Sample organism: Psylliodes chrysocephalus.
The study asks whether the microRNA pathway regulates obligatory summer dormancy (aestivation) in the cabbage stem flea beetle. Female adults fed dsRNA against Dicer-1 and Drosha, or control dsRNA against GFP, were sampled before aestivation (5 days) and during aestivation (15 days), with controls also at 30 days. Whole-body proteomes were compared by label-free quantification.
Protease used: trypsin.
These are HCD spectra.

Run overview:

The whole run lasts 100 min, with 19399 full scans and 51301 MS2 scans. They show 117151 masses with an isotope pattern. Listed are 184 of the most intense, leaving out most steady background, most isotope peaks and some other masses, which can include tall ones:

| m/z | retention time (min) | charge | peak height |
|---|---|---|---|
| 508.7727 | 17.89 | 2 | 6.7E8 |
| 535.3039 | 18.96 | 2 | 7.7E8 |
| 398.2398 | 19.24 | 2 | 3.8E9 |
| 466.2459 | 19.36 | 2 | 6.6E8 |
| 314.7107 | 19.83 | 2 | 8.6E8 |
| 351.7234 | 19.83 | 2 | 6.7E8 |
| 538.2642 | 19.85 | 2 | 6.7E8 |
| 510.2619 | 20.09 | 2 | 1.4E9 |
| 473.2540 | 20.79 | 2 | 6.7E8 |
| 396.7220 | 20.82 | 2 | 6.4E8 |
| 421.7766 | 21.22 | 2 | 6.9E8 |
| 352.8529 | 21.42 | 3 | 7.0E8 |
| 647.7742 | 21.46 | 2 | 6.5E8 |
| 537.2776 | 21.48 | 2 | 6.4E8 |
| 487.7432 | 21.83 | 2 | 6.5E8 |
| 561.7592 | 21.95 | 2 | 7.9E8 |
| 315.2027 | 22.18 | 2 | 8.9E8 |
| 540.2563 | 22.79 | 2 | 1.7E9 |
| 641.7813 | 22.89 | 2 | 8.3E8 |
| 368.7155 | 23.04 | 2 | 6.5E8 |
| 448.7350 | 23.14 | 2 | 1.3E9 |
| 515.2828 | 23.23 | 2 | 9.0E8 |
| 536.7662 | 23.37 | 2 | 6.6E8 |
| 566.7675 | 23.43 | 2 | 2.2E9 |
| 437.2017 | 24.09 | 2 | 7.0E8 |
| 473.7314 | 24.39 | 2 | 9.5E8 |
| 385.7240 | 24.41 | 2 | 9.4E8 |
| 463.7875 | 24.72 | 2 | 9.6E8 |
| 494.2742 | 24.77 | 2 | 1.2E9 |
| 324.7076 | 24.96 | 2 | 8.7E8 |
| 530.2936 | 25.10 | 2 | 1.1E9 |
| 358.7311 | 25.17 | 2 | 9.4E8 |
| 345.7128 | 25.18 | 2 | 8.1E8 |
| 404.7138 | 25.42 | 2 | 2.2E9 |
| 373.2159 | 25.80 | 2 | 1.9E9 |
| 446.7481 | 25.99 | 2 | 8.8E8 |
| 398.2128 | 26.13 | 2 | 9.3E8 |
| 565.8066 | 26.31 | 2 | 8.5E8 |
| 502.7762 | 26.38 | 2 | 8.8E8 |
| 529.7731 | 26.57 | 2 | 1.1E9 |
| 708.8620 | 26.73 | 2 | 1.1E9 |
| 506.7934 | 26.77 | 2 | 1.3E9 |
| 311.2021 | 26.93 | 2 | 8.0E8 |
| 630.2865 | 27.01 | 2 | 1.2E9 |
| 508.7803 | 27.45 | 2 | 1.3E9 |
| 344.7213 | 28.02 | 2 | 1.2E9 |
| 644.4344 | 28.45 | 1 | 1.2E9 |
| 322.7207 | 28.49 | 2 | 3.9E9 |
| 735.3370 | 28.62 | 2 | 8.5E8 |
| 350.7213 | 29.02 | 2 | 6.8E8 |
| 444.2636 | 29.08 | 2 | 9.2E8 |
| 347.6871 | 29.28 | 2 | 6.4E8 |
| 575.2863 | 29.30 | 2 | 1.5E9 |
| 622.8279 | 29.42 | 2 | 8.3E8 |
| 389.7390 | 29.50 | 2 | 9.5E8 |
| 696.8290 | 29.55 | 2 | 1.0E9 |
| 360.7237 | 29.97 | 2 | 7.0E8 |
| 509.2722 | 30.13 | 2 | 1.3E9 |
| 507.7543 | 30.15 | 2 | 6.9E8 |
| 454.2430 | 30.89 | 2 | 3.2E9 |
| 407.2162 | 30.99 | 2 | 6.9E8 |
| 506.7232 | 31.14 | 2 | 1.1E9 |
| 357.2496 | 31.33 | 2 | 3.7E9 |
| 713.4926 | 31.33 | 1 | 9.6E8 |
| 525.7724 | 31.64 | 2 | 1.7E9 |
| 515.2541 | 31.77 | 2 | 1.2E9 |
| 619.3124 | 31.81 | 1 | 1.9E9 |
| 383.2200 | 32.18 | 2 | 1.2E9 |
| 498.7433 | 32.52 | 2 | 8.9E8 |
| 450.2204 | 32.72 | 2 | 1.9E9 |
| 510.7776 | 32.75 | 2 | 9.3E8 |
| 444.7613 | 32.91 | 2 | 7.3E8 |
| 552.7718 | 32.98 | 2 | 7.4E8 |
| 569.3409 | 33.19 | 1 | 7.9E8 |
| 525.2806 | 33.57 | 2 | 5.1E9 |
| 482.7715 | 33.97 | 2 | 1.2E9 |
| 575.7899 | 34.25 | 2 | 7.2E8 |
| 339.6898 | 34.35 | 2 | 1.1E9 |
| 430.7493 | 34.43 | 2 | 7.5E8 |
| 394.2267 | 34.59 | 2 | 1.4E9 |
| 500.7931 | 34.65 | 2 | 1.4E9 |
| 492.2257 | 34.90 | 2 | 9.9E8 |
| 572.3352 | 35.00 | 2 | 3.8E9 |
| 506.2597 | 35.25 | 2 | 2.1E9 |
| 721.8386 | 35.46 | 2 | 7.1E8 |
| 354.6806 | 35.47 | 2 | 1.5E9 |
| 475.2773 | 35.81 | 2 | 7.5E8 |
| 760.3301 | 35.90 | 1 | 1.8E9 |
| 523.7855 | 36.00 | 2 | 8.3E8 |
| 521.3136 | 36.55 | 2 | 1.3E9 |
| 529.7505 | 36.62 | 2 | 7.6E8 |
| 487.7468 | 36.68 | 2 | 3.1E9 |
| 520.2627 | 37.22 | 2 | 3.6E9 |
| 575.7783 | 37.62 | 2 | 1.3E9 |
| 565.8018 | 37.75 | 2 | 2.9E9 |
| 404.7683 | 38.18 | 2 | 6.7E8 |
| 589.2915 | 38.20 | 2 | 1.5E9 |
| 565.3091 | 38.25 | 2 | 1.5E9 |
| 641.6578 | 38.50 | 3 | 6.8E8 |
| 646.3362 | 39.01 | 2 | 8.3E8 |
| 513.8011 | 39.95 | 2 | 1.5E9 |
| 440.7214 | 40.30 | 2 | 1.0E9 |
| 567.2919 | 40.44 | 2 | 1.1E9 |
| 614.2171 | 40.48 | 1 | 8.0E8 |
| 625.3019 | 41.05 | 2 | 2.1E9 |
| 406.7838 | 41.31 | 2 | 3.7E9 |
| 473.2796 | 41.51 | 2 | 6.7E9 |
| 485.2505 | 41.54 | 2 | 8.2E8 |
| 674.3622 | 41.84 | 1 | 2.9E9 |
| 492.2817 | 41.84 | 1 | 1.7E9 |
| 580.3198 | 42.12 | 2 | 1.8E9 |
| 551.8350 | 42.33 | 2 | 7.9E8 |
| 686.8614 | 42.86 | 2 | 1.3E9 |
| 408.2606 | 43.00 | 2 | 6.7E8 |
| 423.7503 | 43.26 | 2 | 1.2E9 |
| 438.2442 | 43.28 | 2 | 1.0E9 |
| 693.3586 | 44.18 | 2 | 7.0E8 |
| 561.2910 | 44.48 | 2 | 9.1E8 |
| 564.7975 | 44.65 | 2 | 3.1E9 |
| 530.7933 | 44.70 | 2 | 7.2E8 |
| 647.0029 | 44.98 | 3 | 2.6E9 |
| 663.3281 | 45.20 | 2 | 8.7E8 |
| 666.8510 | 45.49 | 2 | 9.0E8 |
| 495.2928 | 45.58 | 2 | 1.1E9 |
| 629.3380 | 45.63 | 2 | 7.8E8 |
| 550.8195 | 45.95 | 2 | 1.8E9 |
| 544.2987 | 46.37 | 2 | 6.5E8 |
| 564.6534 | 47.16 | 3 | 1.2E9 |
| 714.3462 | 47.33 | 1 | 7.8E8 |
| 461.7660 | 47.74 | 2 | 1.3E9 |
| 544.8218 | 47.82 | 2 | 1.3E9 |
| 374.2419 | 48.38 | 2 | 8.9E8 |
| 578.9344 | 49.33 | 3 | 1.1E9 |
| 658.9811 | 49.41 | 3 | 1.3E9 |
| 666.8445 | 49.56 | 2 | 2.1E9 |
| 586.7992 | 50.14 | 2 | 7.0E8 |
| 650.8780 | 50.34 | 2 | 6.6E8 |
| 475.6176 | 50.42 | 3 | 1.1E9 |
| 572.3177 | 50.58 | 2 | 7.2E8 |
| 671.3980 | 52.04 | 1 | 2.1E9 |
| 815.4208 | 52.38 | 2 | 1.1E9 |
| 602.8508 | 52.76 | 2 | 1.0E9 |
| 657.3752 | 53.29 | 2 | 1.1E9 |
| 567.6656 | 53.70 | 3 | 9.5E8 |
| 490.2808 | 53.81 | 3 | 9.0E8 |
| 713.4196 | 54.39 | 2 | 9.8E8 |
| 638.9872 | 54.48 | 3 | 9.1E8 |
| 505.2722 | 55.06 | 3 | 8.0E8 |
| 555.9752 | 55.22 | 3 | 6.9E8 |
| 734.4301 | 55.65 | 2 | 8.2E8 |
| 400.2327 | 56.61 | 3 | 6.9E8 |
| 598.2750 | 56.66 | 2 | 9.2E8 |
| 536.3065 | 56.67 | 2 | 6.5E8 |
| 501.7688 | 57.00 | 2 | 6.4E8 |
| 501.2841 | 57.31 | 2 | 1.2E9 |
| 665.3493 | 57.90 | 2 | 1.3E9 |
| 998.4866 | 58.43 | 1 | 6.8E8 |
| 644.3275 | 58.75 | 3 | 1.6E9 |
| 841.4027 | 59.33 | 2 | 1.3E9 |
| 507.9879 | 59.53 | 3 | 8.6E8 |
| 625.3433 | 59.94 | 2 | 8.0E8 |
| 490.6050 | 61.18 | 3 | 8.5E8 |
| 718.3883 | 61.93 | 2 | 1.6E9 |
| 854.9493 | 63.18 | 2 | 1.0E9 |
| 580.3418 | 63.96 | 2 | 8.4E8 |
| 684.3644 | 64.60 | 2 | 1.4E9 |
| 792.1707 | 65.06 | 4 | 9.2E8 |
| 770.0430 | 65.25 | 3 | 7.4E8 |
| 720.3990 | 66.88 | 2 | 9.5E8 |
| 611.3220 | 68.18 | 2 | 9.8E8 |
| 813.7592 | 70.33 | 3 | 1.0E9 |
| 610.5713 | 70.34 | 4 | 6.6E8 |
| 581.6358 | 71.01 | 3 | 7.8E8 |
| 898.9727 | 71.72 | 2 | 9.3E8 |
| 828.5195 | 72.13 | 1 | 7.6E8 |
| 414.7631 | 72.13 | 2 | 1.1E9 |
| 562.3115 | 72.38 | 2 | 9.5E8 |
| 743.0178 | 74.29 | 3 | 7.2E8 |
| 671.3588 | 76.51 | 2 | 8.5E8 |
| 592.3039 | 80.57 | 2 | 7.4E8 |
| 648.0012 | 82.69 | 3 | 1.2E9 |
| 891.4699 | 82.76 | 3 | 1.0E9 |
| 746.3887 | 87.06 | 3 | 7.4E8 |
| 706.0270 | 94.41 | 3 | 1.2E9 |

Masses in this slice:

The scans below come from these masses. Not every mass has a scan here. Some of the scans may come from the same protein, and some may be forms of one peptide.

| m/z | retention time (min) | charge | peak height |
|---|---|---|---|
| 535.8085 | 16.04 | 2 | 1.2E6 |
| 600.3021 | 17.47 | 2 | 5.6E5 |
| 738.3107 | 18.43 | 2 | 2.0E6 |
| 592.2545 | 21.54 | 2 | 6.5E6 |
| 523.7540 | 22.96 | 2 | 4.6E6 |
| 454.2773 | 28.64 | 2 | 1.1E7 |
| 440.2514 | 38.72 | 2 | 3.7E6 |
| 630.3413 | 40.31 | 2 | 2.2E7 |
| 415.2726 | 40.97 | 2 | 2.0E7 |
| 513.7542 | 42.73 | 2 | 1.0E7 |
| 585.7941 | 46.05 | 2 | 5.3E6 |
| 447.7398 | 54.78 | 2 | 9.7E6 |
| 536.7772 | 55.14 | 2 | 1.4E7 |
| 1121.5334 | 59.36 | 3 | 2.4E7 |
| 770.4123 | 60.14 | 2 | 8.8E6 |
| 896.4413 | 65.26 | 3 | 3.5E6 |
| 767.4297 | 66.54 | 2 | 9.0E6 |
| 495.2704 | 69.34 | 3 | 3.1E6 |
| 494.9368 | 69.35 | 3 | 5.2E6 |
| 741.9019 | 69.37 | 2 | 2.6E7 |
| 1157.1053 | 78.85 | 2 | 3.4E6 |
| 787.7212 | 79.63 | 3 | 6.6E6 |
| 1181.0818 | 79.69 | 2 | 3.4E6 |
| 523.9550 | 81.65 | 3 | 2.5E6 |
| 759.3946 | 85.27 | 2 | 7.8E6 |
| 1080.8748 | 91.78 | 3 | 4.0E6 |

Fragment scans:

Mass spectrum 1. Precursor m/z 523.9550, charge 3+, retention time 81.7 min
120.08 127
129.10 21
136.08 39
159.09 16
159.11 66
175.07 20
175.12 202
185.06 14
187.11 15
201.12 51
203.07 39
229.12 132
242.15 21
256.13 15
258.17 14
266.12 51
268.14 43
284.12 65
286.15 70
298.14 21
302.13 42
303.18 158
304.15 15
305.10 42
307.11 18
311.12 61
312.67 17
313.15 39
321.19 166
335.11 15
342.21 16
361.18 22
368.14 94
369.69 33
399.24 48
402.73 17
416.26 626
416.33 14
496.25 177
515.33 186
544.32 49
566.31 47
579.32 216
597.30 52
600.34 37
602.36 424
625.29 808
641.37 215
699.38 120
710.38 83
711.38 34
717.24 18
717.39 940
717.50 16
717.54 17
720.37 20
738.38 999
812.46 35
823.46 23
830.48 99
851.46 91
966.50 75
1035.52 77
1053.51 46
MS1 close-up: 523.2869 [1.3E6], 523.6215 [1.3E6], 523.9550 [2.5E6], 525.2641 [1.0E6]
Sequences that fit: unknown

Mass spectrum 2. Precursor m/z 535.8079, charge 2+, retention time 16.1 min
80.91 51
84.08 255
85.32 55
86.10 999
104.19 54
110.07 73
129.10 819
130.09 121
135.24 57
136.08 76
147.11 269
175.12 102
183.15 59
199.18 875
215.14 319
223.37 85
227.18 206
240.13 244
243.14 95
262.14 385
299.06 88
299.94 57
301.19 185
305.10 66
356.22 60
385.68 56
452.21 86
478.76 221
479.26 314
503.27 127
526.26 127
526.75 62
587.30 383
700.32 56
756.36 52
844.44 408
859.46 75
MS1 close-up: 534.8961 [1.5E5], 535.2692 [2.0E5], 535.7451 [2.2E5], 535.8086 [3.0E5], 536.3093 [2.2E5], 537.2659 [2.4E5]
Sequences that fit: {"IIEKPIDDK": "99%"}
From: Uncharacterized protein (PSYICH_LOCUS9024, A0A9P0GFR7)
What each peak is:
84.08: immonium K-NH3
86.10: immonium L/I
129.10: y1-H2O
130.09: y1-NH3
147.11: y1
199.18: a2
215.14: int(IE-CO)
227.18: b2
243.14: int(IE)
262.14: y2
356.22: b3
479.26: y8²⁺
587.30: y5
844.44: y7

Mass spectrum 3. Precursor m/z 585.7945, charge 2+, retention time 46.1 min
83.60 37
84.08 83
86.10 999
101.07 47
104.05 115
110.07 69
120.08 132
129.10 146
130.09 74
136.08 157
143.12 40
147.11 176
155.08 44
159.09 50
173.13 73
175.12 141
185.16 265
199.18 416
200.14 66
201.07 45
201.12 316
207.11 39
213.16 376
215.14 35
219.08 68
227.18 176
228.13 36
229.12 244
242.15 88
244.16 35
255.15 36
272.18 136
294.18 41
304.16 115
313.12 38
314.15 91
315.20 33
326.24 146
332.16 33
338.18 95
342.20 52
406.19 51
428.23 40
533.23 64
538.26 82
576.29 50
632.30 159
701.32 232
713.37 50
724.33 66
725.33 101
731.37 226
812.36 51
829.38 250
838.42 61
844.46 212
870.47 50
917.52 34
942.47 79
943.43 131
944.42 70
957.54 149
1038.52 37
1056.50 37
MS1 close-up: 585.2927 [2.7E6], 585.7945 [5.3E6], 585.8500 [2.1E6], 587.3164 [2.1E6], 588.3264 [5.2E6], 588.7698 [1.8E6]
Sequences that fit: {"DLIQYAEYR": "99%"}
From: Beta-hexosaminidase (PSYICH_LOCUS6176, A0A9P0CNC5)
What each peak is:
86.10: immonium L/I
101.07: immonium Q
136.08: immonium Y
175.12: y1
201.12: a2
229.12: b2
338.18: y2
342.20: b3
406.19: y6-H2O²⁺
538.26: y4
701.32: y5
812.36: y6-NH3
829.38: y6
942.47: y7
1038.52: y8-NH3

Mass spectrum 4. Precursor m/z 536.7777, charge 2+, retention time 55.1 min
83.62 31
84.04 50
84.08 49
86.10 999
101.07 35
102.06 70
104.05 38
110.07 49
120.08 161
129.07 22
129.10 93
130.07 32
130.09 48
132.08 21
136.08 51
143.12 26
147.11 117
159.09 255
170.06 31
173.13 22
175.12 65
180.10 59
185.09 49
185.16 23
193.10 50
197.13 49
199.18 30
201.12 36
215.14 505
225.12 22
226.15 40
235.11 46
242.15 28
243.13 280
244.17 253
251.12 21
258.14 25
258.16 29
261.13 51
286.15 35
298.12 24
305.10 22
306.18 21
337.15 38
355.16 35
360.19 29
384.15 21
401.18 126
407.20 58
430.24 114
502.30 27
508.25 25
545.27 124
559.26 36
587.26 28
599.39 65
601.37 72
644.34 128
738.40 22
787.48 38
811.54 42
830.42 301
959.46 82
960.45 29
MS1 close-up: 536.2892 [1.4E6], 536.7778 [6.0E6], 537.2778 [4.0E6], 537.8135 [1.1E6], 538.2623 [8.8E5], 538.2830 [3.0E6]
Sequences that fit: {"IEWVDWPK": "99%"}
From: glutathione transferase (PSYICH_LOCUS2439, A0A9P0CD23)
What each peak is:
84.04: immonium E-H2O
84.08: immonium K-NH3
86.10: immonium L/I
102.06: immonium E
129.10: y1-H2O
130.09: y1-NH3
147.11: y1
159.09: immonium W
215.14: a2
225.12: b2-H2O
226.15: y2-H2O
243.13: b2
244.17: y2
258.16: int(WV-CO)
286.15: int(WV)
401.18: int(WVD)
407.20: y6-NH3²⁺
430.24: y3
545.27: y4
587.26: int(WVDW)
644.34: y5
830.42: y6
959.46: y7

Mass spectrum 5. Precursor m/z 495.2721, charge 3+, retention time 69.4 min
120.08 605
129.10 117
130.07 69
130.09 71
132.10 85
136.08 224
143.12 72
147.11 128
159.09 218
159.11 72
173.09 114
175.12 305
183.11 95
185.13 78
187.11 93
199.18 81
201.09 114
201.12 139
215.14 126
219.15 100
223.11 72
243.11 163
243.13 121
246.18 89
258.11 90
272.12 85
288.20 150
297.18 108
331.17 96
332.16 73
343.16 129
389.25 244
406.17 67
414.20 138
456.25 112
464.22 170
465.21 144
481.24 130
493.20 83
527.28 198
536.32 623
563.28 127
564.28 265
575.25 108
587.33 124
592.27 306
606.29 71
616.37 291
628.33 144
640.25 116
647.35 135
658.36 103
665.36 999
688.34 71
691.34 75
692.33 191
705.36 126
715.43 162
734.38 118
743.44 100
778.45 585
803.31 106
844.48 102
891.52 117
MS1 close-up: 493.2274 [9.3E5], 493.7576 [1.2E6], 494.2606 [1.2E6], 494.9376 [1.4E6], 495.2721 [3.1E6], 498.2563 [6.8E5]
Sequences that fit: {"VSYNQLLEFTLR selected as M+1": "99%"}
From: Laminin subunit gamma-1 (PSYICH_LOCUS1094, A0A9P0G280)
What each peak is:
120.08: immonium F
136.08: immonium Y
159.11: a2
175.12: y1
187.11: b2
215.14: int(TL)
243.11: int(NQ)
243.13: int(LE)
288.20: y2
332.16: b3-H2O
389.25: y3
406.17: int(YNQ)
464.22: b4
493.20: int(SYNQ)
536.32: y4
564.28: a5
575.25: b5-NH3
592.27: b5
647.35: y5-H2O
665.36: y5
688.34: b6-NH3
705.36: b6
778.45: y6
891.52: y7

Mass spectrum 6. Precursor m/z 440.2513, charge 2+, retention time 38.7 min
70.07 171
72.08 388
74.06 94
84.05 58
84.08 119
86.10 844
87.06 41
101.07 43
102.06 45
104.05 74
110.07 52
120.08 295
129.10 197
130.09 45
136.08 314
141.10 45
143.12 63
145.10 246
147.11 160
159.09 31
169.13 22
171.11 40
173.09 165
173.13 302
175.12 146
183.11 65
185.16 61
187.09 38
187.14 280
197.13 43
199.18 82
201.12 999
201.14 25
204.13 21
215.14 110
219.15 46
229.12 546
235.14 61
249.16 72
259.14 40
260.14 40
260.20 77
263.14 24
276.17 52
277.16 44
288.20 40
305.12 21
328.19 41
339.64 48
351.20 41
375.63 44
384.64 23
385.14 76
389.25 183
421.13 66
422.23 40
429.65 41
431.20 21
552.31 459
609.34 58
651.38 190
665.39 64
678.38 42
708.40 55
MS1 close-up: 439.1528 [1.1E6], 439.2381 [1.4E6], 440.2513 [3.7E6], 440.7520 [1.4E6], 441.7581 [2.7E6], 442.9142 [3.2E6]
Sequences that fit: {"DLVYLTR": "98%"}
From: HECT-type E3 ubiquitin transferase (PSYICH_LOCUS4427, A0A9P0G604)
What each peak is:
72.08: immonium V
74.06: immonium T
86.10: immonium L/I
136.08: immonium Y
175.12: y1
187.14: int(LT-CO)
197.13: int(LT-H2O)
201.12: a2
215.14: int(LT)
229.12: b2
235.14: int(VY-CO)
249.16: int(YL-CO)
259.14: y2-NH3
263.14: int(VY)
276.17: y2
277.16: int(YL)
328.19: b3
389.25: y3
552.31: y4
651.38: y5

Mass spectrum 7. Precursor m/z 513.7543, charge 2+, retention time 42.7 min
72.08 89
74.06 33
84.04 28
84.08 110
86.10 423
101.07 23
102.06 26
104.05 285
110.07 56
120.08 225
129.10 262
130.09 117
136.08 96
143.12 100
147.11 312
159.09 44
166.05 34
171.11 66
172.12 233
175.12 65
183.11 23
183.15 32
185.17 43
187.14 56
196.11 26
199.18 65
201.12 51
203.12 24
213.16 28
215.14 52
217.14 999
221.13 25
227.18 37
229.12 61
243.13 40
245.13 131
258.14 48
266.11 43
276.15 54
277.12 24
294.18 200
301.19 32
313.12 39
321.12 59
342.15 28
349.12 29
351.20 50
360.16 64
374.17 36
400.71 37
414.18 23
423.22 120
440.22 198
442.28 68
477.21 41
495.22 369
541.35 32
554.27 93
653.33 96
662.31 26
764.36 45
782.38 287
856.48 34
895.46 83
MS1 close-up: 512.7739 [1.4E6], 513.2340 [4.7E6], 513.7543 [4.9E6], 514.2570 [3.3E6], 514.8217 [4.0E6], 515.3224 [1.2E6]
Sequences that fit: {"MIEVMFEK": "99%"}
From: Actin-related protein 2 (PSYICH_LOCUS7028, A0A9P0CP64)
What each peak is:
72.08: immonium V
84.04: immonium E-H2O
84.08: immonium K-NH3
86.10: immonium L/I
102.06: immonium E
104.05: immonium M
120.08: immonium F
129.10: y1-H2O
130.09: y1-NH3
147.11: y1
201.12: int(EV-CO)
215.14: int(IE-CO)
217.14: a2
229.12: int(EV)
243.13: int(IE)
245.13: b2
258.14: y2-H2O
276.15: y2
277.12: int(FE)
342.15: int(EVM-H2O)
360.16: int(EVM)
374.17: b3
423.22: y3
554.27: y4
653.33: y5
764.36: y6-H2O
782.38: y6
895.46: y7

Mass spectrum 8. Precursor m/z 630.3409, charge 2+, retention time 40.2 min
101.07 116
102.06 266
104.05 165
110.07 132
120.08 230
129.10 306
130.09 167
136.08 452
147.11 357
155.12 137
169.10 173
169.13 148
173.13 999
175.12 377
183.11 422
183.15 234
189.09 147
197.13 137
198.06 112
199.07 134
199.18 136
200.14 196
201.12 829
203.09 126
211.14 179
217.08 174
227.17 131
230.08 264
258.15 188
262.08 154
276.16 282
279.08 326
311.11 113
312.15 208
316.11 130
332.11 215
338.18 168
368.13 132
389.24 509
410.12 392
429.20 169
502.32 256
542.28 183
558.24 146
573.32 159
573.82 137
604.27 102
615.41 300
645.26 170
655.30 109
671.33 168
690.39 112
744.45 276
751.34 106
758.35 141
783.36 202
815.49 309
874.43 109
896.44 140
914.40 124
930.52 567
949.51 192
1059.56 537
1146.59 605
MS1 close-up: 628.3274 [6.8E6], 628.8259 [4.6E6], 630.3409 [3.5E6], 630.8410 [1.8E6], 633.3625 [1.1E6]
Sequences that fit: {"LSEDAELIIEK": "99%"}
From: Laminin subunit gamma-1 (PSYICH_LOCUS1094, A0A9P0G280)
What each peak is:
102.06: immonium E
129.10: y1-H2O
130.09: y1-NH3
147.11: y1
173.13: a2
183.11: b2-H2O
189.09: int(SE-CO)
199.07: int(SE-H2O)
199.18: int(LI-CO)
201.12: b2
217.08: int(SE)
227.17: int(LI)
258.15: y2-H2O
276.16: y2
312.15: b3-H2O
316.11: int(EDA)
332.11: int(SED)
389.24: y3
429.20: int(DAEL)
502.32: y4
615.41: y5
645.26: b6
744.45: y6
758.35: b7
815.49: y7
930.52: y8
1059.56: y9
1146.59: y10

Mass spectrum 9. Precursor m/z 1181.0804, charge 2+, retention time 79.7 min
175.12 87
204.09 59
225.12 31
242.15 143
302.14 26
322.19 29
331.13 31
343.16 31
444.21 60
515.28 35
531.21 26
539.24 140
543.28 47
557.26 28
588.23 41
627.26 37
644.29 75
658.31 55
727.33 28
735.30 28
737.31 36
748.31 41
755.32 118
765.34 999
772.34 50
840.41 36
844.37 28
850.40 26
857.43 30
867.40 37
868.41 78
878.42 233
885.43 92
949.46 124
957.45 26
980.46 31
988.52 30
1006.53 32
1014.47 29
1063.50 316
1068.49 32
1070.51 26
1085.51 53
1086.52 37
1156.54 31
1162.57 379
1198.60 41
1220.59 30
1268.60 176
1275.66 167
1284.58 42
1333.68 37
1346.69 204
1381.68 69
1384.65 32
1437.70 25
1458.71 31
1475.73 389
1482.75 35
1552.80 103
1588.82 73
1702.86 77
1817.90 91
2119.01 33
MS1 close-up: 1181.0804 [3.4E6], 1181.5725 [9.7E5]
Sequences that fit: {"LQSDVDNIEAIVNALPEGC(+57.02)FR selected as M+1": "99%"}
From: Laminin subunit gamma-1 (PSYICH_LOCUS1094, A0A9P0G280)
What each peak is:
175.12: y1
225.12: b2-NH3
242.15: b2
302.14: int(SDV)
322.19: y2
331.13: int(QSD)
343.16: int(DNI)
444.21: b4
515.28: a5
539.24: y4
543.28: b5
658.31: b6
748.31: y6-NH3
755.32: b7-NH3
765.34: y6
772.34: b7
868.41: b8-NH3
878.42: y7
885.43: b8
949.46: y8
1014.47: b9
1063.50: y9
1068.49: b10-NH3
1085.51: b10
1162.57: y10
1198.60: b11
1275.66: y11
1346.69: y12
1458.71: y13-NH3
1475.73: y13
1482.75: b14
1588.82: y14
1702.86: y15
1817.90: y16
2119.01: y19

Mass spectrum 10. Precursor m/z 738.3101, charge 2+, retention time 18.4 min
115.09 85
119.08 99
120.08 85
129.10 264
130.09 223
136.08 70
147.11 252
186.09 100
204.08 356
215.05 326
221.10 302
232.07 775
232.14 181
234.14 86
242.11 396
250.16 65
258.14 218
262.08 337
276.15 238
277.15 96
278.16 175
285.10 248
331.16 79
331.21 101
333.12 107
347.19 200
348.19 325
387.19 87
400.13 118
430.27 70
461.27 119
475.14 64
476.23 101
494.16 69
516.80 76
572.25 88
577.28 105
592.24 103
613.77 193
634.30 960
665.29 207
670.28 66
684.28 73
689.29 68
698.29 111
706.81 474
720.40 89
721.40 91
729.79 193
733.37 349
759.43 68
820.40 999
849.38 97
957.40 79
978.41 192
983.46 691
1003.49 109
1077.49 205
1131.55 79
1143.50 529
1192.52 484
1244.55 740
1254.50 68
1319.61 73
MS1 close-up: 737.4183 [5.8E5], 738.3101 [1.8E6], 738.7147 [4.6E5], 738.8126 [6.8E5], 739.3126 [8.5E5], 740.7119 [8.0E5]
Sequences that fit: {"AC(+57.02)TC(+57.02)YSVGTEAEK": "99%"}
From: Laminin subunit gamma-1 (PSYICH_LOCUS1094, A0A9P0G280)
What each peak is:
129.10: y1-H2O
130.09: y1-NH3
136.08: immonium Y
147.11: y1
204.08: a2
232.07: b2
258.14: y2-H2O
262.08: int(C(+57.02)T)
276.15: y2
333.12: b3
347.19: y3
387.19: int(VGTE)
475.14: b4-H2O
476.23: y4
572.25: y10²⁺
577.28: y5
613.77: y11-H2O²⁺
634.30: y6
729.79: parent-NH3²⁺
733.37: y7
820.40: y8
983.46: y9
1143.50: y10
1244.55: y11
Probably co-isolated: M(+15.99)HDVESELDEEK, charge 2, m/z 738.81; its peaks: b2 285.10, b3 400.13, y7 849.38, b8 957.40, y9 1077.49, y10 1192.52

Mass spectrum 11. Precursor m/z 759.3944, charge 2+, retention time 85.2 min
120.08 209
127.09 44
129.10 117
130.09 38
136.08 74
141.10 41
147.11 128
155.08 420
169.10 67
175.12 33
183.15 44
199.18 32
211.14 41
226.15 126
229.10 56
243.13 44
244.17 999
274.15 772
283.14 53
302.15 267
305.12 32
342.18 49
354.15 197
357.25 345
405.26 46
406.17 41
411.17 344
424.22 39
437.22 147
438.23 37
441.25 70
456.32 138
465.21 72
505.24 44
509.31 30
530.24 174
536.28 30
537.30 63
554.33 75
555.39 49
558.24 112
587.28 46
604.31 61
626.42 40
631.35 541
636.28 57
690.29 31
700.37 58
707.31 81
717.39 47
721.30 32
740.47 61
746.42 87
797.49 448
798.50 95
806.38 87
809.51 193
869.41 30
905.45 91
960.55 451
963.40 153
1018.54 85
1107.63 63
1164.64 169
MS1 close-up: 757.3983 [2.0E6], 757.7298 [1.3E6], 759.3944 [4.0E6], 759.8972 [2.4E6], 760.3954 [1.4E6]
Sequences that fit: {"C(+39.99)LPGFYGNAVVLPK": "75%"}
From: Laminin subunit gamma-1 (PSYICH_LOCUS1094, A0A9P0G280), if the peptide is right
What each peak is:
120.08: immonium F
127.09: int(PG-CO)
129.10: y1-H2O
130.09: y1-NH3
136.08: immonium Y
147.11: y1
155.08: int(PG)
183.15: int(LP-CO)
211.14: int(LP)
226.15: y2-H2O
229.10: a2
244.17: y2
302.15: int(PGF)
342.18: int(GNAV)
354.15: b3
357.25: y3
406.17: int(YGNA)
411.17: b4
456.32: y4
465.21: int(PGFY)
530.24: a5
558.24: b5
626.42: y6
631.35: y12²⁺
636.28: int(PGFYGN)
721.30: b6
740.47: y7
797.49: y8
960.55: y9
963.40: b9
1107.63: y10
1164.64: y11

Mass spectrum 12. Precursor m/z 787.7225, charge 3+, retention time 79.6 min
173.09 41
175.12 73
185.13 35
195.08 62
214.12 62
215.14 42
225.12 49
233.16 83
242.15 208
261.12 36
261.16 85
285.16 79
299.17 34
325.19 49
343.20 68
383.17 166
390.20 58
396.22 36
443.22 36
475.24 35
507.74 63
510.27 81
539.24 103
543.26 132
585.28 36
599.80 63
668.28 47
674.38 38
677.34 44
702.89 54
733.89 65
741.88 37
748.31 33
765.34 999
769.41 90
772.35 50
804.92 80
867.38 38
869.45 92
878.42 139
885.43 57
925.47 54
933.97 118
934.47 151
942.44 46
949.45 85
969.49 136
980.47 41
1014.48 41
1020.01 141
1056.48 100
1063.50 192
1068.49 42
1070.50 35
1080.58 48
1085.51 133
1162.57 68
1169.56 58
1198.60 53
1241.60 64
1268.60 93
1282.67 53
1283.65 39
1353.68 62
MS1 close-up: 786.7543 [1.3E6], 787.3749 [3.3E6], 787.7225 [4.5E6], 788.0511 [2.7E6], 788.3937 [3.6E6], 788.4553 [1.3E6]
Sequences that fit: {"LQSDVDNIEAIVNALPEGC(+57.02)FR selected as M+1": "99%"}
From: Laminin subunit gamma-1 (PSYICH_LOCUS1094, A0A9P0G280)
What each peak is:
175.12: y1
185.13: int(AI)
214.12: int(VN)
225.12: b2-NH3
242.15: b2
285.16: int(VNA)
299.17: int(NAL)
383.17: y6²⁺
396.22: int(NALP)
475.24: y8²⁺
539.24: y4
668.28: y5
748.31: y6-NH3
765.34: y6
772.35: b7
878.42: y7
885.43: b8
949.45: y8
1014.48: b9
1063.50: y9
1068.49: b10-NH3
1085.51: b10
1162.57: y10
1198.60: b11

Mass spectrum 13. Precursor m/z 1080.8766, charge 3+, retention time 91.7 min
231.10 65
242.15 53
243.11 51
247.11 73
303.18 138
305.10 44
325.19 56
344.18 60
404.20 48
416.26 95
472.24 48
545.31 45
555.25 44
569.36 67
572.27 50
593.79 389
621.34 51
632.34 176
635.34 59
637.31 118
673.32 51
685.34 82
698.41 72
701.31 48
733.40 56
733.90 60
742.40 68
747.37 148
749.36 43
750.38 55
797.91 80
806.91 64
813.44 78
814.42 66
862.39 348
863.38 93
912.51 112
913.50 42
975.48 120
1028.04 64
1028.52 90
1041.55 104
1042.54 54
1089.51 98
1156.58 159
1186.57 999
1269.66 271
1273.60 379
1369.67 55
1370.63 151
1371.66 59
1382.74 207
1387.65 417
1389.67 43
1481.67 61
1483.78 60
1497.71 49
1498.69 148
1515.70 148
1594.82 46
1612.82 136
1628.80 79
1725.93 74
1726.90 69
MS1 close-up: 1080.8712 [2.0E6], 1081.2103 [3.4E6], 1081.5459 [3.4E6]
Sequences that fit: {"VKDLLEDVEDIITELQNSPNIDDSEIQR": "99%"}
From: Laminin subunit gamma-1 (PSYICH_LOCUS1094, A0A9P0G280)
What each peak is:
231.10: int(TE)
242.15: int(LQ)
243.11: int(QN)
303.18: y2
325.19: b3-H2O
344.18: int(ITE)
416.26: y3
472.24: int(TELQ)
545.31: y4
569.36: b5
593.79: y10²⁺
632.34: y5
635.34: b11²⁺
637.31: y11²⁺
698.41: b6
733.40: b13-H2O²⁺
733.90: b13-H2O²⁺ 13C
742.40: b13²⁺
747.37: y6
749.36: y13-H2O²⁺
797.91: b14-H2O²⁺
806.91: b14²⁺
813.44: b7
862.39: y7
912.51: b8
975.48: y8
1028.04: b18²⁺
1041.55: b9
1089.51: y9
1156.58: b10
1186.57: y10
1269.66: b11
1273.60: y11
1370.63: y12-NH3
1382.74: b12
1387.65: y12
1483.78: b13
1497.71: y13-H2O
1498.69: y13-NH3
1515.70: y13
1594.82: b14-H2O
1612.82: b14
1628.80: y14
1725.93: b15

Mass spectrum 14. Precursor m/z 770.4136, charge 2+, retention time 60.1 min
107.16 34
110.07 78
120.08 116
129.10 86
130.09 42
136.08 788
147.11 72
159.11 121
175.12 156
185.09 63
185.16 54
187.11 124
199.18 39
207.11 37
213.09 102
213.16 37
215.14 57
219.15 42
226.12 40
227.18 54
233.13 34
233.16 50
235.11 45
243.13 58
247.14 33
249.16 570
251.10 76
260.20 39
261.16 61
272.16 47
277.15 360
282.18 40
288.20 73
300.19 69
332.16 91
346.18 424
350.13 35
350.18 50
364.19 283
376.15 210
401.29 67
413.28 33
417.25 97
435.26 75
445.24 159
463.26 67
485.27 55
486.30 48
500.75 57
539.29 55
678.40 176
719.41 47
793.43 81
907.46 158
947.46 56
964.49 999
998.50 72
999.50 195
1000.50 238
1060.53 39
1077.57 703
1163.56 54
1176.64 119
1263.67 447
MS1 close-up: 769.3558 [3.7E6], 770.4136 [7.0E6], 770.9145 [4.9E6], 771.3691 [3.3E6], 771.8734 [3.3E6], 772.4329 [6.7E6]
Sequences that fit: {"LYSVLGNDNYLLR": "99%"}
From: Transmembrane protein 177 (PSYICH_LOCUS15005, A0A9P0D7U0)
What each peak is:
136.08: immonium Y
159.11: int(SV-CO)
175.12: y1
185.16: int(VL-CO)
187.11: int(SV)
199.18: int(LL-CO)
213.16: int(VL)
227.18: int(LL)
249.16: a2
251.10: int(YS)
277.15: b2
282.18: int(SVL-H2O)
288.20: y2
300.19: int(SVL)
346.18: b3-H2O
364.19: b3
401.29: y3
435.26: a4
445.24: b4-H2O
463.26: b4
539.29: y9²⁺
678.40: y5
793.43: y6
907.46: y7
947.46: y8-NH3
964.49: y8
1077.57: y9
1176.64: y10
1263.67: y11

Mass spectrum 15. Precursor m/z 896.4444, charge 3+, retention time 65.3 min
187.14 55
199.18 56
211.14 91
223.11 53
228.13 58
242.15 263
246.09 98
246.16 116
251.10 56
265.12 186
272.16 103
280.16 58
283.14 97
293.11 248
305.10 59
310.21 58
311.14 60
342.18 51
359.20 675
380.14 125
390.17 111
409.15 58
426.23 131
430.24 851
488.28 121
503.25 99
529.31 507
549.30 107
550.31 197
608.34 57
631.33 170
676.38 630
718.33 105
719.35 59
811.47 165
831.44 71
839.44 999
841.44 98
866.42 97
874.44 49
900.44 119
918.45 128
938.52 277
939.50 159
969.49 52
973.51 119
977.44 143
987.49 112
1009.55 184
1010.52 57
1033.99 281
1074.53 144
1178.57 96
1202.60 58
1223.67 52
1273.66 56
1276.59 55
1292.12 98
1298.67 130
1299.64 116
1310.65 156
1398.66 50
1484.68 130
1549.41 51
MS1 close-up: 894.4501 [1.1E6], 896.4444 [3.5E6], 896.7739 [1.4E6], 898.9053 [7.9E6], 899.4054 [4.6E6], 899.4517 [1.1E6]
Sequences that fit: {"YEPISQSIGVQSSGDEAVYFVAPSR selected as M+1": "99%"}
From: Laminin subunit gamma-1 (PSYICH_LOCUS1094, A0A9P0G280)
What each peak is:
211.14: int(PI)
228.13: int(VQ)
265.12: a2
283.14: int(YF-CO)
293.11: b2
311.14: int(YF)
342.18: y3-NH3
359.20: y3
390.17: b3
426.23: int(PISQ)
430.24: y4
503.25: b4
529.31: y5
676.38: y6
718.33: b6
839.44: y7
900.44: b8-H2O
918.45: b8
938.52: y8
1009.55: y9
1074.53: b10
1202.60: b11
1310.65: y12
1484.68: y14

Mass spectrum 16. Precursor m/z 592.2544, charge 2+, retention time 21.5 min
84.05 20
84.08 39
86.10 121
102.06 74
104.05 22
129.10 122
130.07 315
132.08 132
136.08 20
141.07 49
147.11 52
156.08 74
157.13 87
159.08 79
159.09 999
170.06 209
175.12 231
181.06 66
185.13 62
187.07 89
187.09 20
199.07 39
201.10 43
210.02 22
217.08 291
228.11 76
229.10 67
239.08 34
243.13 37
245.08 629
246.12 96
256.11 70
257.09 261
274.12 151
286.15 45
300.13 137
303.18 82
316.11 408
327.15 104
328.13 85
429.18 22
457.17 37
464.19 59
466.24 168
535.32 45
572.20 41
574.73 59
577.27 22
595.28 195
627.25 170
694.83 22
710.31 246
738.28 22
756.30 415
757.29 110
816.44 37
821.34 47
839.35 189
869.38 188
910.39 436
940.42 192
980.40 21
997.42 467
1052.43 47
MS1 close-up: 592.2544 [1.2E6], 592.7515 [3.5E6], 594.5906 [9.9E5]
Sequences that fit: {"WSAEDEYQR": "99%"}
From: Laminin subunit gamma-1 (PSYICH_LOCUS1094, A0A9P0G280)
What each peak is:
84.05: immonium E-H2O
102.06: immonium E
136.08: immonium Y
141.07: int(SA-H2O)
159.08: int(SA)
159.09: immonium W
175.12: y1
246.12: a2
256.11: b2-H2O
274.12: b2
286.15: y2-NH3
303.18: y2
327.15: b3-H2O
466.24: y3
577.27: y4-H2O
595.28: y4
710.31: y5
821.34: y6-H2O
839.35: y6
910.39: y7
980.40: y8-NH3
997.42: y8
Probably co-isolated: DEAIEYC(+57.02)ER, charge 2, m/z 592.75; its peaks: b2 245.08, b3 316.11, y3 464.19, y4 627.25, y5 756.30, y6 869.38, y7 940.42

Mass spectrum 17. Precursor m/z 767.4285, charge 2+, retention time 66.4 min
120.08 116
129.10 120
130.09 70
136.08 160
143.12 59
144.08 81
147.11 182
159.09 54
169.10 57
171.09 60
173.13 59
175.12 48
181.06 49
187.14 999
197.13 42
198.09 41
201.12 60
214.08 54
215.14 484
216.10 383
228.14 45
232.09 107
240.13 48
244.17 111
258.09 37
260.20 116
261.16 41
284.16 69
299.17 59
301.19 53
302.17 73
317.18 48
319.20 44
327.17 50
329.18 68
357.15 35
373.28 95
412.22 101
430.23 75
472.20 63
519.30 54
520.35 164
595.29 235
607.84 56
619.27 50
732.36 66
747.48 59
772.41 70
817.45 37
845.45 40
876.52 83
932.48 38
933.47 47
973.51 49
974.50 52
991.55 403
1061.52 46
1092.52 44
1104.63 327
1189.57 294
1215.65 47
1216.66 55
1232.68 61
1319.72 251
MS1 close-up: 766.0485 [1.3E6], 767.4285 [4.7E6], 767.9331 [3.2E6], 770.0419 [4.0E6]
Sequences that fit: {"TLSQIDENIFLIK": "99%"}
From: Laminin subunit gamma-1 (PSYICH_LOCUS1094, A0A9P0G280)
What each peak is:
120.08: immonium F
129.10: y1-H2O
130.09: y1-NH3
147.11: y1
173.13: int(LS-CO)
187.14: a2
197.13: b2-H2O
198.09: int(SQ-H2O)
201.12: int(LS)
215.14: b2
216.10: int(SQ)
228.14: int(NI)
260.20: y2
261.16: int(IF)
284.16: b3-H2O
302.17: b3
329.18: int(LSQ)
373.28: y3
412.22: b4-H2O
430.23: b4
472.20: int(IDEN)
520.35: y4
607.84: y10-H2O²⁺
747.48: y6
876.52: y7
991.55: y8
1104.63: y9
1215.65: y10-NH3
1216.66: y10-NH3 13C
1232.68: y10
1319.72: y11

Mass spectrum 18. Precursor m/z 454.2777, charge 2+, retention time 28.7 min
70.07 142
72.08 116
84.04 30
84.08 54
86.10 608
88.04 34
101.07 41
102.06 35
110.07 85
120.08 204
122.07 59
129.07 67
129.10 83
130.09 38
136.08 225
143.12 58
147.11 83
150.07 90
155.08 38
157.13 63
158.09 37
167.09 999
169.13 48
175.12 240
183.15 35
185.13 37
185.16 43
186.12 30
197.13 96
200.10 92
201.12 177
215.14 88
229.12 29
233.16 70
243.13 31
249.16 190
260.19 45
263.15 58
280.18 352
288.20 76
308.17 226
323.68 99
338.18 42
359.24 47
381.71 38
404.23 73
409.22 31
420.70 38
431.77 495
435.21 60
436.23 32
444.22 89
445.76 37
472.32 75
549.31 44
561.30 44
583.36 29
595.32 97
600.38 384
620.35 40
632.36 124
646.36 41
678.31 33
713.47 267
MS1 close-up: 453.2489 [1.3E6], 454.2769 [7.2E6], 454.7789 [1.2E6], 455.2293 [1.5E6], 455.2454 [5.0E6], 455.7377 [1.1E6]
Sequences that fit: {"KALRTYR": "25%"}
From: Major facilitator superfamily (MFS) profile domain-containing protein (PSYICH_LOCUS1920, A0A9P0G5M2), if the peptide is right
What each peak is:
84.08: immonium K-NH3
86.10: immonium L/I
136.08: immonium Y
158.09: y1-NH3
175.12: y1
338.18: y2
445.76: parent-NH3²⁺
595.32: y4

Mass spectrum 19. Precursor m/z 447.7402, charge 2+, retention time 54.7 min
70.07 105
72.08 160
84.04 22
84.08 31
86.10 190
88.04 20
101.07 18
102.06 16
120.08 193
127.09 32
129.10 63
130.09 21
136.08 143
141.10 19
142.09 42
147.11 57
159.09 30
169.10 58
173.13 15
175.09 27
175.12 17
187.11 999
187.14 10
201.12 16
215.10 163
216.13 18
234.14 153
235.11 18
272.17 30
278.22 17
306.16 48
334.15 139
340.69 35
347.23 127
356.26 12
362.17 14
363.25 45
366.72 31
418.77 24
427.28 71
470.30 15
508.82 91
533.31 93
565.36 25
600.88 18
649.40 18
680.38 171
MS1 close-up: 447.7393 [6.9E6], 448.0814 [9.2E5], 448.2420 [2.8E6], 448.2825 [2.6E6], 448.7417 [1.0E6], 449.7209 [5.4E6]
Sequences that fit: {"DVFWLSK": "99%"}
From: Actin-related protein 2 (PSYICH_LOCUS7028, A0A9P0CP64)
What each peak is:
72.08: immonium V
84.08: immonium K-NH3
86.10: immonium L/I
88.04: a1
120.08: immonium F
129.10: y1-H2O
130.09: y1-NH3
147.11: y1
159.09: immonium W
173.13: int(LS-CO)
187.11: a2
201.12: int(LS)
215.10: b2
216.13: y2-H2O
234.14: y2
306.16: int(FW-CO)
334.15: int(FW)
340.69: y5²⁺
347.23: y3
362.17: b3
533.31: y4
680.38: y5

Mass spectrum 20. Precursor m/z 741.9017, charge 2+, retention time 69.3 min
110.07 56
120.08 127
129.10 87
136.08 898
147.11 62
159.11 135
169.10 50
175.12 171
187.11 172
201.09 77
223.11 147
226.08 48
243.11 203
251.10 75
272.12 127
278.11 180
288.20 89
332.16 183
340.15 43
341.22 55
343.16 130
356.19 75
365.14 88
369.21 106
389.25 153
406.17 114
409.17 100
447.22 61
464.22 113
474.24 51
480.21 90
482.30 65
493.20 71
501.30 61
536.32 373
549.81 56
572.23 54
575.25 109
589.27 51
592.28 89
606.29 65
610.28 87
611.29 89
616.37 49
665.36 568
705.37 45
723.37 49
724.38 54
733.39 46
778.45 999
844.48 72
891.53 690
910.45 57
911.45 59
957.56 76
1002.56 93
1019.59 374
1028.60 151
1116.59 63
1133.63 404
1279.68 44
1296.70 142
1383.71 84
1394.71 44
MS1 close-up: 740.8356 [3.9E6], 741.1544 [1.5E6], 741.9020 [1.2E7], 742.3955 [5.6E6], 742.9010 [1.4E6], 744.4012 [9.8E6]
Sequences that fit: {"VSYNQLLEFTLR": "99%"}
From: Laminin subunit gamma-1 (PSYICH_LOCUS1094, A0A9P0G280)
What each peak is:
120.08: immonium F
136.08: immonium Y
159.11: a2
169.10: b2-H2O
175.12: y1
187.11: b2
223.11: int(SY-CO)
243.11: int(NQ)
251.10: int(SY)
278.11: int(YN)
288.20: y2
332.16: b3-H2O
365.14: int(SYN)
389.25: y3
406.17: int(YNQ)
464.22: b4
501.30: y8-H2O²⁺
536.32: y4
575.25: b5-NH3
592.28: b5
665.36: y5
733.39: parent-NH3²⁺
778.45: y6
891.53: y7
1002.56: y8-NH3
1019.59: y8
1133.63: y9
1296.70: y10
Probably co-isolated: AEAAIAIEVGEALVK, charge 2, m/z 742.42; its peaks: y1 147.11, b2 201.09, b3 272.12, b4 343.16, y8 844.48, y9 957.56, y10 1028.60

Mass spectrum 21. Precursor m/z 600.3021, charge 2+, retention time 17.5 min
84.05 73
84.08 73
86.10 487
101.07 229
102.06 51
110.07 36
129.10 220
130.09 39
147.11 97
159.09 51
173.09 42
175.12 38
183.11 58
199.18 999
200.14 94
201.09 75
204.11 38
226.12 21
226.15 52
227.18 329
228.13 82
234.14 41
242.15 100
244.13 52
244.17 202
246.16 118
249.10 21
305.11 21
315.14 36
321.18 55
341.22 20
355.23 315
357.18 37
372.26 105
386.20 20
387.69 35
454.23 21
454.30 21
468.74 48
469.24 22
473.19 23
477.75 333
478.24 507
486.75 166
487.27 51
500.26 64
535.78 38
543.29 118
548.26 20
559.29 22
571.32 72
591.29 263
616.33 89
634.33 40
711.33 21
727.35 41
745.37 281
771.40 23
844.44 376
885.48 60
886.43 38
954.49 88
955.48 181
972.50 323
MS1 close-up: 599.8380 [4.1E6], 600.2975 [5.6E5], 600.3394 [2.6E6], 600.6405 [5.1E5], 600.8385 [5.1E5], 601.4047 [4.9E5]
Sequences that fit: {"EALDHAIESSK": "90%"}
From: Laminin subunit gamma-1 (PSYICH_LOCUS1094, A0A9P0G280)
What each peak is:
84.05: immonium E-H2O
84.08: immonium K-NH3
86.10: immonium L/I
102.06: a1
110.07: immonium H
129.10: y1-H2O
130.09: y1-NH3
147.11: y1
173.09: a2
201.09: b2
234.14: y2
321.18: y3
386.20: y7²⁺
500.26: y9²⁺
535.78: y10²⁺
591.29: parent-H2O²⁺
616.33: y6-H2O
634.33: y6
771.40: y7
886.43: y8

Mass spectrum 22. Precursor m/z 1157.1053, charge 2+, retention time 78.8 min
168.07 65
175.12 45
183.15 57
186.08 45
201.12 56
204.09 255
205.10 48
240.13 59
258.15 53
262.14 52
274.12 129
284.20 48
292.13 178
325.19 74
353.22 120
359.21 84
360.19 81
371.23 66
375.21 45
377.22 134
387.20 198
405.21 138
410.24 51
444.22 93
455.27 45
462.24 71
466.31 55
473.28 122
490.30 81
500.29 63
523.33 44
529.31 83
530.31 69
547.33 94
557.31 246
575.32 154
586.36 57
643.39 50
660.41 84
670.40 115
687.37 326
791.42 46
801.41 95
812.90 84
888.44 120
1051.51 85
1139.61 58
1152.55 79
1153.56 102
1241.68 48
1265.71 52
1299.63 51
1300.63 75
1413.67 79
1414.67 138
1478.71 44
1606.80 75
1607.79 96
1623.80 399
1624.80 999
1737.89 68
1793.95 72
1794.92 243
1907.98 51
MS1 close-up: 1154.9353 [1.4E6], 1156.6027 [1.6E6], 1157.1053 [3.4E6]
Sequences that fit: {"FGSIIGLPIN(+0.98)FTYSNPNTIDK selected as M+1": "65%", "FGSIIGLPINFTYSNPNTIDK selected as M+2": "25%"}
A deamidated peptide is hard to tell from a heavier isotope of the unmodified one.
From: Transmembrane protein 177 (PSYICH_LOCUS15005, A0A9P0D7U0)
What each peak is (first sequence):
201.12: int(SI)
205.10: b2
240.13: int(GSI-H2O)
258.15: int(GSI)
262.14: y2
274.12: b3-H2O
284.20: int(IIG)
292.13: b3
371.23: int(GSII)
377.22: a4
387.20: b4-H2O
405.21: b4
500.29: b5-H2O
547.33: a6
557.31: b6-H2O
575.32: b6
670.40: b7-H2O
687.37: y6
801.41: y7
812.90: y14²⁺
888.44: y8
1051.51: y9
1152.55: y10
1153.56: y10 13C
1299.63: y11
1300.63: y11 13C
1414.67: y12
1606.80: y14-H2O
1607.79: b15-H2O
1624.80: y14
1737.89: y15
1794.92: y16
1907.98: y17

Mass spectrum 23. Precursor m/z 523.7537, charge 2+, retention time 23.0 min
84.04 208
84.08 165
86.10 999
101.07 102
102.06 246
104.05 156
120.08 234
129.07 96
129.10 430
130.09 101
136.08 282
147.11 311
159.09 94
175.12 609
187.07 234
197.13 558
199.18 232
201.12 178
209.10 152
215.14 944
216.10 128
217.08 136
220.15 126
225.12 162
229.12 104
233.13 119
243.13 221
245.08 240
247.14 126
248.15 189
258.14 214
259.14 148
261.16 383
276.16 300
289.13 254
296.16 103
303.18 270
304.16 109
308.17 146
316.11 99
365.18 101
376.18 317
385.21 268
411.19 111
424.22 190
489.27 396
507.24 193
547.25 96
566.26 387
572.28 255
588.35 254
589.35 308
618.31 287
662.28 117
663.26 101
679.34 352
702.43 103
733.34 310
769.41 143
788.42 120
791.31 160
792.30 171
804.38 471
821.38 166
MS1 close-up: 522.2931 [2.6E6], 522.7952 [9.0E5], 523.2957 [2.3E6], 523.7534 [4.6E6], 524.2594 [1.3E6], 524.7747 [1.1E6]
Sequences that fit: {"ELADELDNK": "99%"}
From: Laminin subunit gamma-1 (PSYICH_LOCUS1094, A0A9P0G280)
What each peak is:
84.04: immonium E-H2O
84.08: immonium K-NH3
86.10: immonium L/I
102.06: a1
129.10: y1-H2O
130.09: y1-NH3
147.11: y1
215.14: a2
225.12: b2-H2O
243.13: b2
261.16: y2
296.16: b3-H2O
316.11: int(ADE)
376.18: y3
411.19: b4-H2O
489.27: y4
618.31: y5
733.34: y6
804.38: y7

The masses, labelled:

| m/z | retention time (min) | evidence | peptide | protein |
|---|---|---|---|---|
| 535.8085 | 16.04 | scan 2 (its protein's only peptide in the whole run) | IIEKPIDDK | Uncharacterized protein (A0A9P0GFR7) (rests on one peptide) |
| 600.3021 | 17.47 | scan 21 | EALDHAIESSK | Laminin subunit gamma-1 (A0A9P0G280) |
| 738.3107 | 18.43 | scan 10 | AC(+57.02)TC(+57.02)YSVGTEAEK | Laminin subunit gamma-1 (A0A9P0G280) |
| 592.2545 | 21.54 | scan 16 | WSAEDEYQR | Laminin subunit gamma-1 (A0A9P0G280) |
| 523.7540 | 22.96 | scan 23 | ELADELDNK | Laminin subunit gamma-1 (A0A9P0G280) |
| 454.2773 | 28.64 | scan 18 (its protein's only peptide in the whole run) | KALRTYR (only a guess) | Major facilitator superfamily (MFS) profile domain-containing protein (A0A9P0G5M2), if the peptide is right (rests on one peptide) |
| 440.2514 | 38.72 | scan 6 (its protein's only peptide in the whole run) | DLVYLTR | HECT-type E3 ubiquitin transferase (A0A9P0G604) (rests on one peptide) |
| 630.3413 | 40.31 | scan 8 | LSEDAELIIEK | Laminin subunit gamma-1 (A0A9P0G280) |
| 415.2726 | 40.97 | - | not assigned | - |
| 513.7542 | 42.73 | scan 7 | MIEVMFEK | Actin-related protein 2 (A0A9P0CP64) |
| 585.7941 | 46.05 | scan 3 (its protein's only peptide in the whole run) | DLIQYAEYR | Beta-hexosaminidase (A0A9P0CNC5) (rests on one peptide) |
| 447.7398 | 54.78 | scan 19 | DVFWLSK | Actin-related protein 2 (A0A9P0CP64) |
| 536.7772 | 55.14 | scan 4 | IEWVDWPK | glutathione transferase (A0A9P0CD23) |
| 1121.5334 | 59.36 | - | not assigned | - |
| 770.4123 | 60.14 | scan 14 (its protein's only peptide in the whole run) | LYSVLGNDNYLLR | Transmembrane protein 177 (A0A9P0D7U0) (rests on one peptide) |
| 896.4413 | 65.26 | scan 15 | YEPISQSIGVQSSGDEAVYFVAPSR selected as M+1 | Laminin subunit gamma-1 (A0A9P0G280) |
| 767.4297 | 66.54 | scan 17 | TLSQIDENIFLIK | Laminin subunit gamma-1 (A0A9P0G280) |
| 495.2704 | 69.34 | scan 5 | VSYNQLLEFTLR selected as M+1 | Laminin subunit gamma-1 (A0A9P0G280) |
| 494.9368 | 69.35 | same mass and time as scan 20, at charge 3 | VSYNQLLEFTLR | Laminin subunit gamma-1 (A0A9P0G280) |
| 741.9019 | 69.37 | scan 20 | VSYNQLLEFTLR | Laminin subunit gamma-1 (A0A9P0G280) |
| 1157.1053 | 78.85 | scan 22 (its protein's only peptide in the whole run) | FGSIIGLPIN(+0.98)FTYSNPNTIDK selected as M+1 (uncertain) | Transmembrane protein 177 (A0A9P0D7U0) (rests on one peptide) |
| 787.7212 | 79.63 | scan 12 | LQSDVDNIEAIVNALPEGC(+57.02)FR selected as M+1 | Laminin subunit gamma-1 (A0A9P0G280) |
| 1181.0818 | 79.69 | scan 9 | LQSDVDNIEAIVNALPEGC(+57.02)FR selected as M+1 | Laminin subunit gamma-1 (A0A9P0G280) |
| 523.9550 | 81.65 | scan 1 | not assigned | - |
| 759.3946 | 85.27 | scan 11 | C(+39.99)LPGFYGNAVVLPK (uncertain) | Laminin subunit gamma-1 (A0A9P0G280), if the peptide is right |
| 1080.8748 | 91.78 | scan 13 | VKDLLEDVEDIITELQNSPNIDDSEIQR | Laminin subunit gamma-1 (A0A9P0G280) |

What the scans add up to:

- Scans 5, 8, 9, 10, 12, 13, 15, 16, 17, 20, 21 and 23: 10 peptides of Laminin subunit gamma-1 (PSYICH_LOCUS1094, A0A9P0G280). These scans cover residues 519-527, 533-557, 564-575, 875-887, 1108-1120, 1157-1167, 1185-1193, 1459-1469, 1512-1539 and 1584-1604 of its 1610 residues. Scan 11 may belong here too.
- Scans 7 and 19: 2 peptides of Actin-related protein 2 (PSYICH_LOCUS7028, A0A9P0CP64). These scans cover residues 123-130 and 369-375 of its 394 residues.
- Scans 14 and 22: 2 peptides of Transmembrane protein 177 (PSYICH_LOCUS15005, A0A9P0D7U0). These scans cover residues 105-125 and 277-289 of its 309 residues.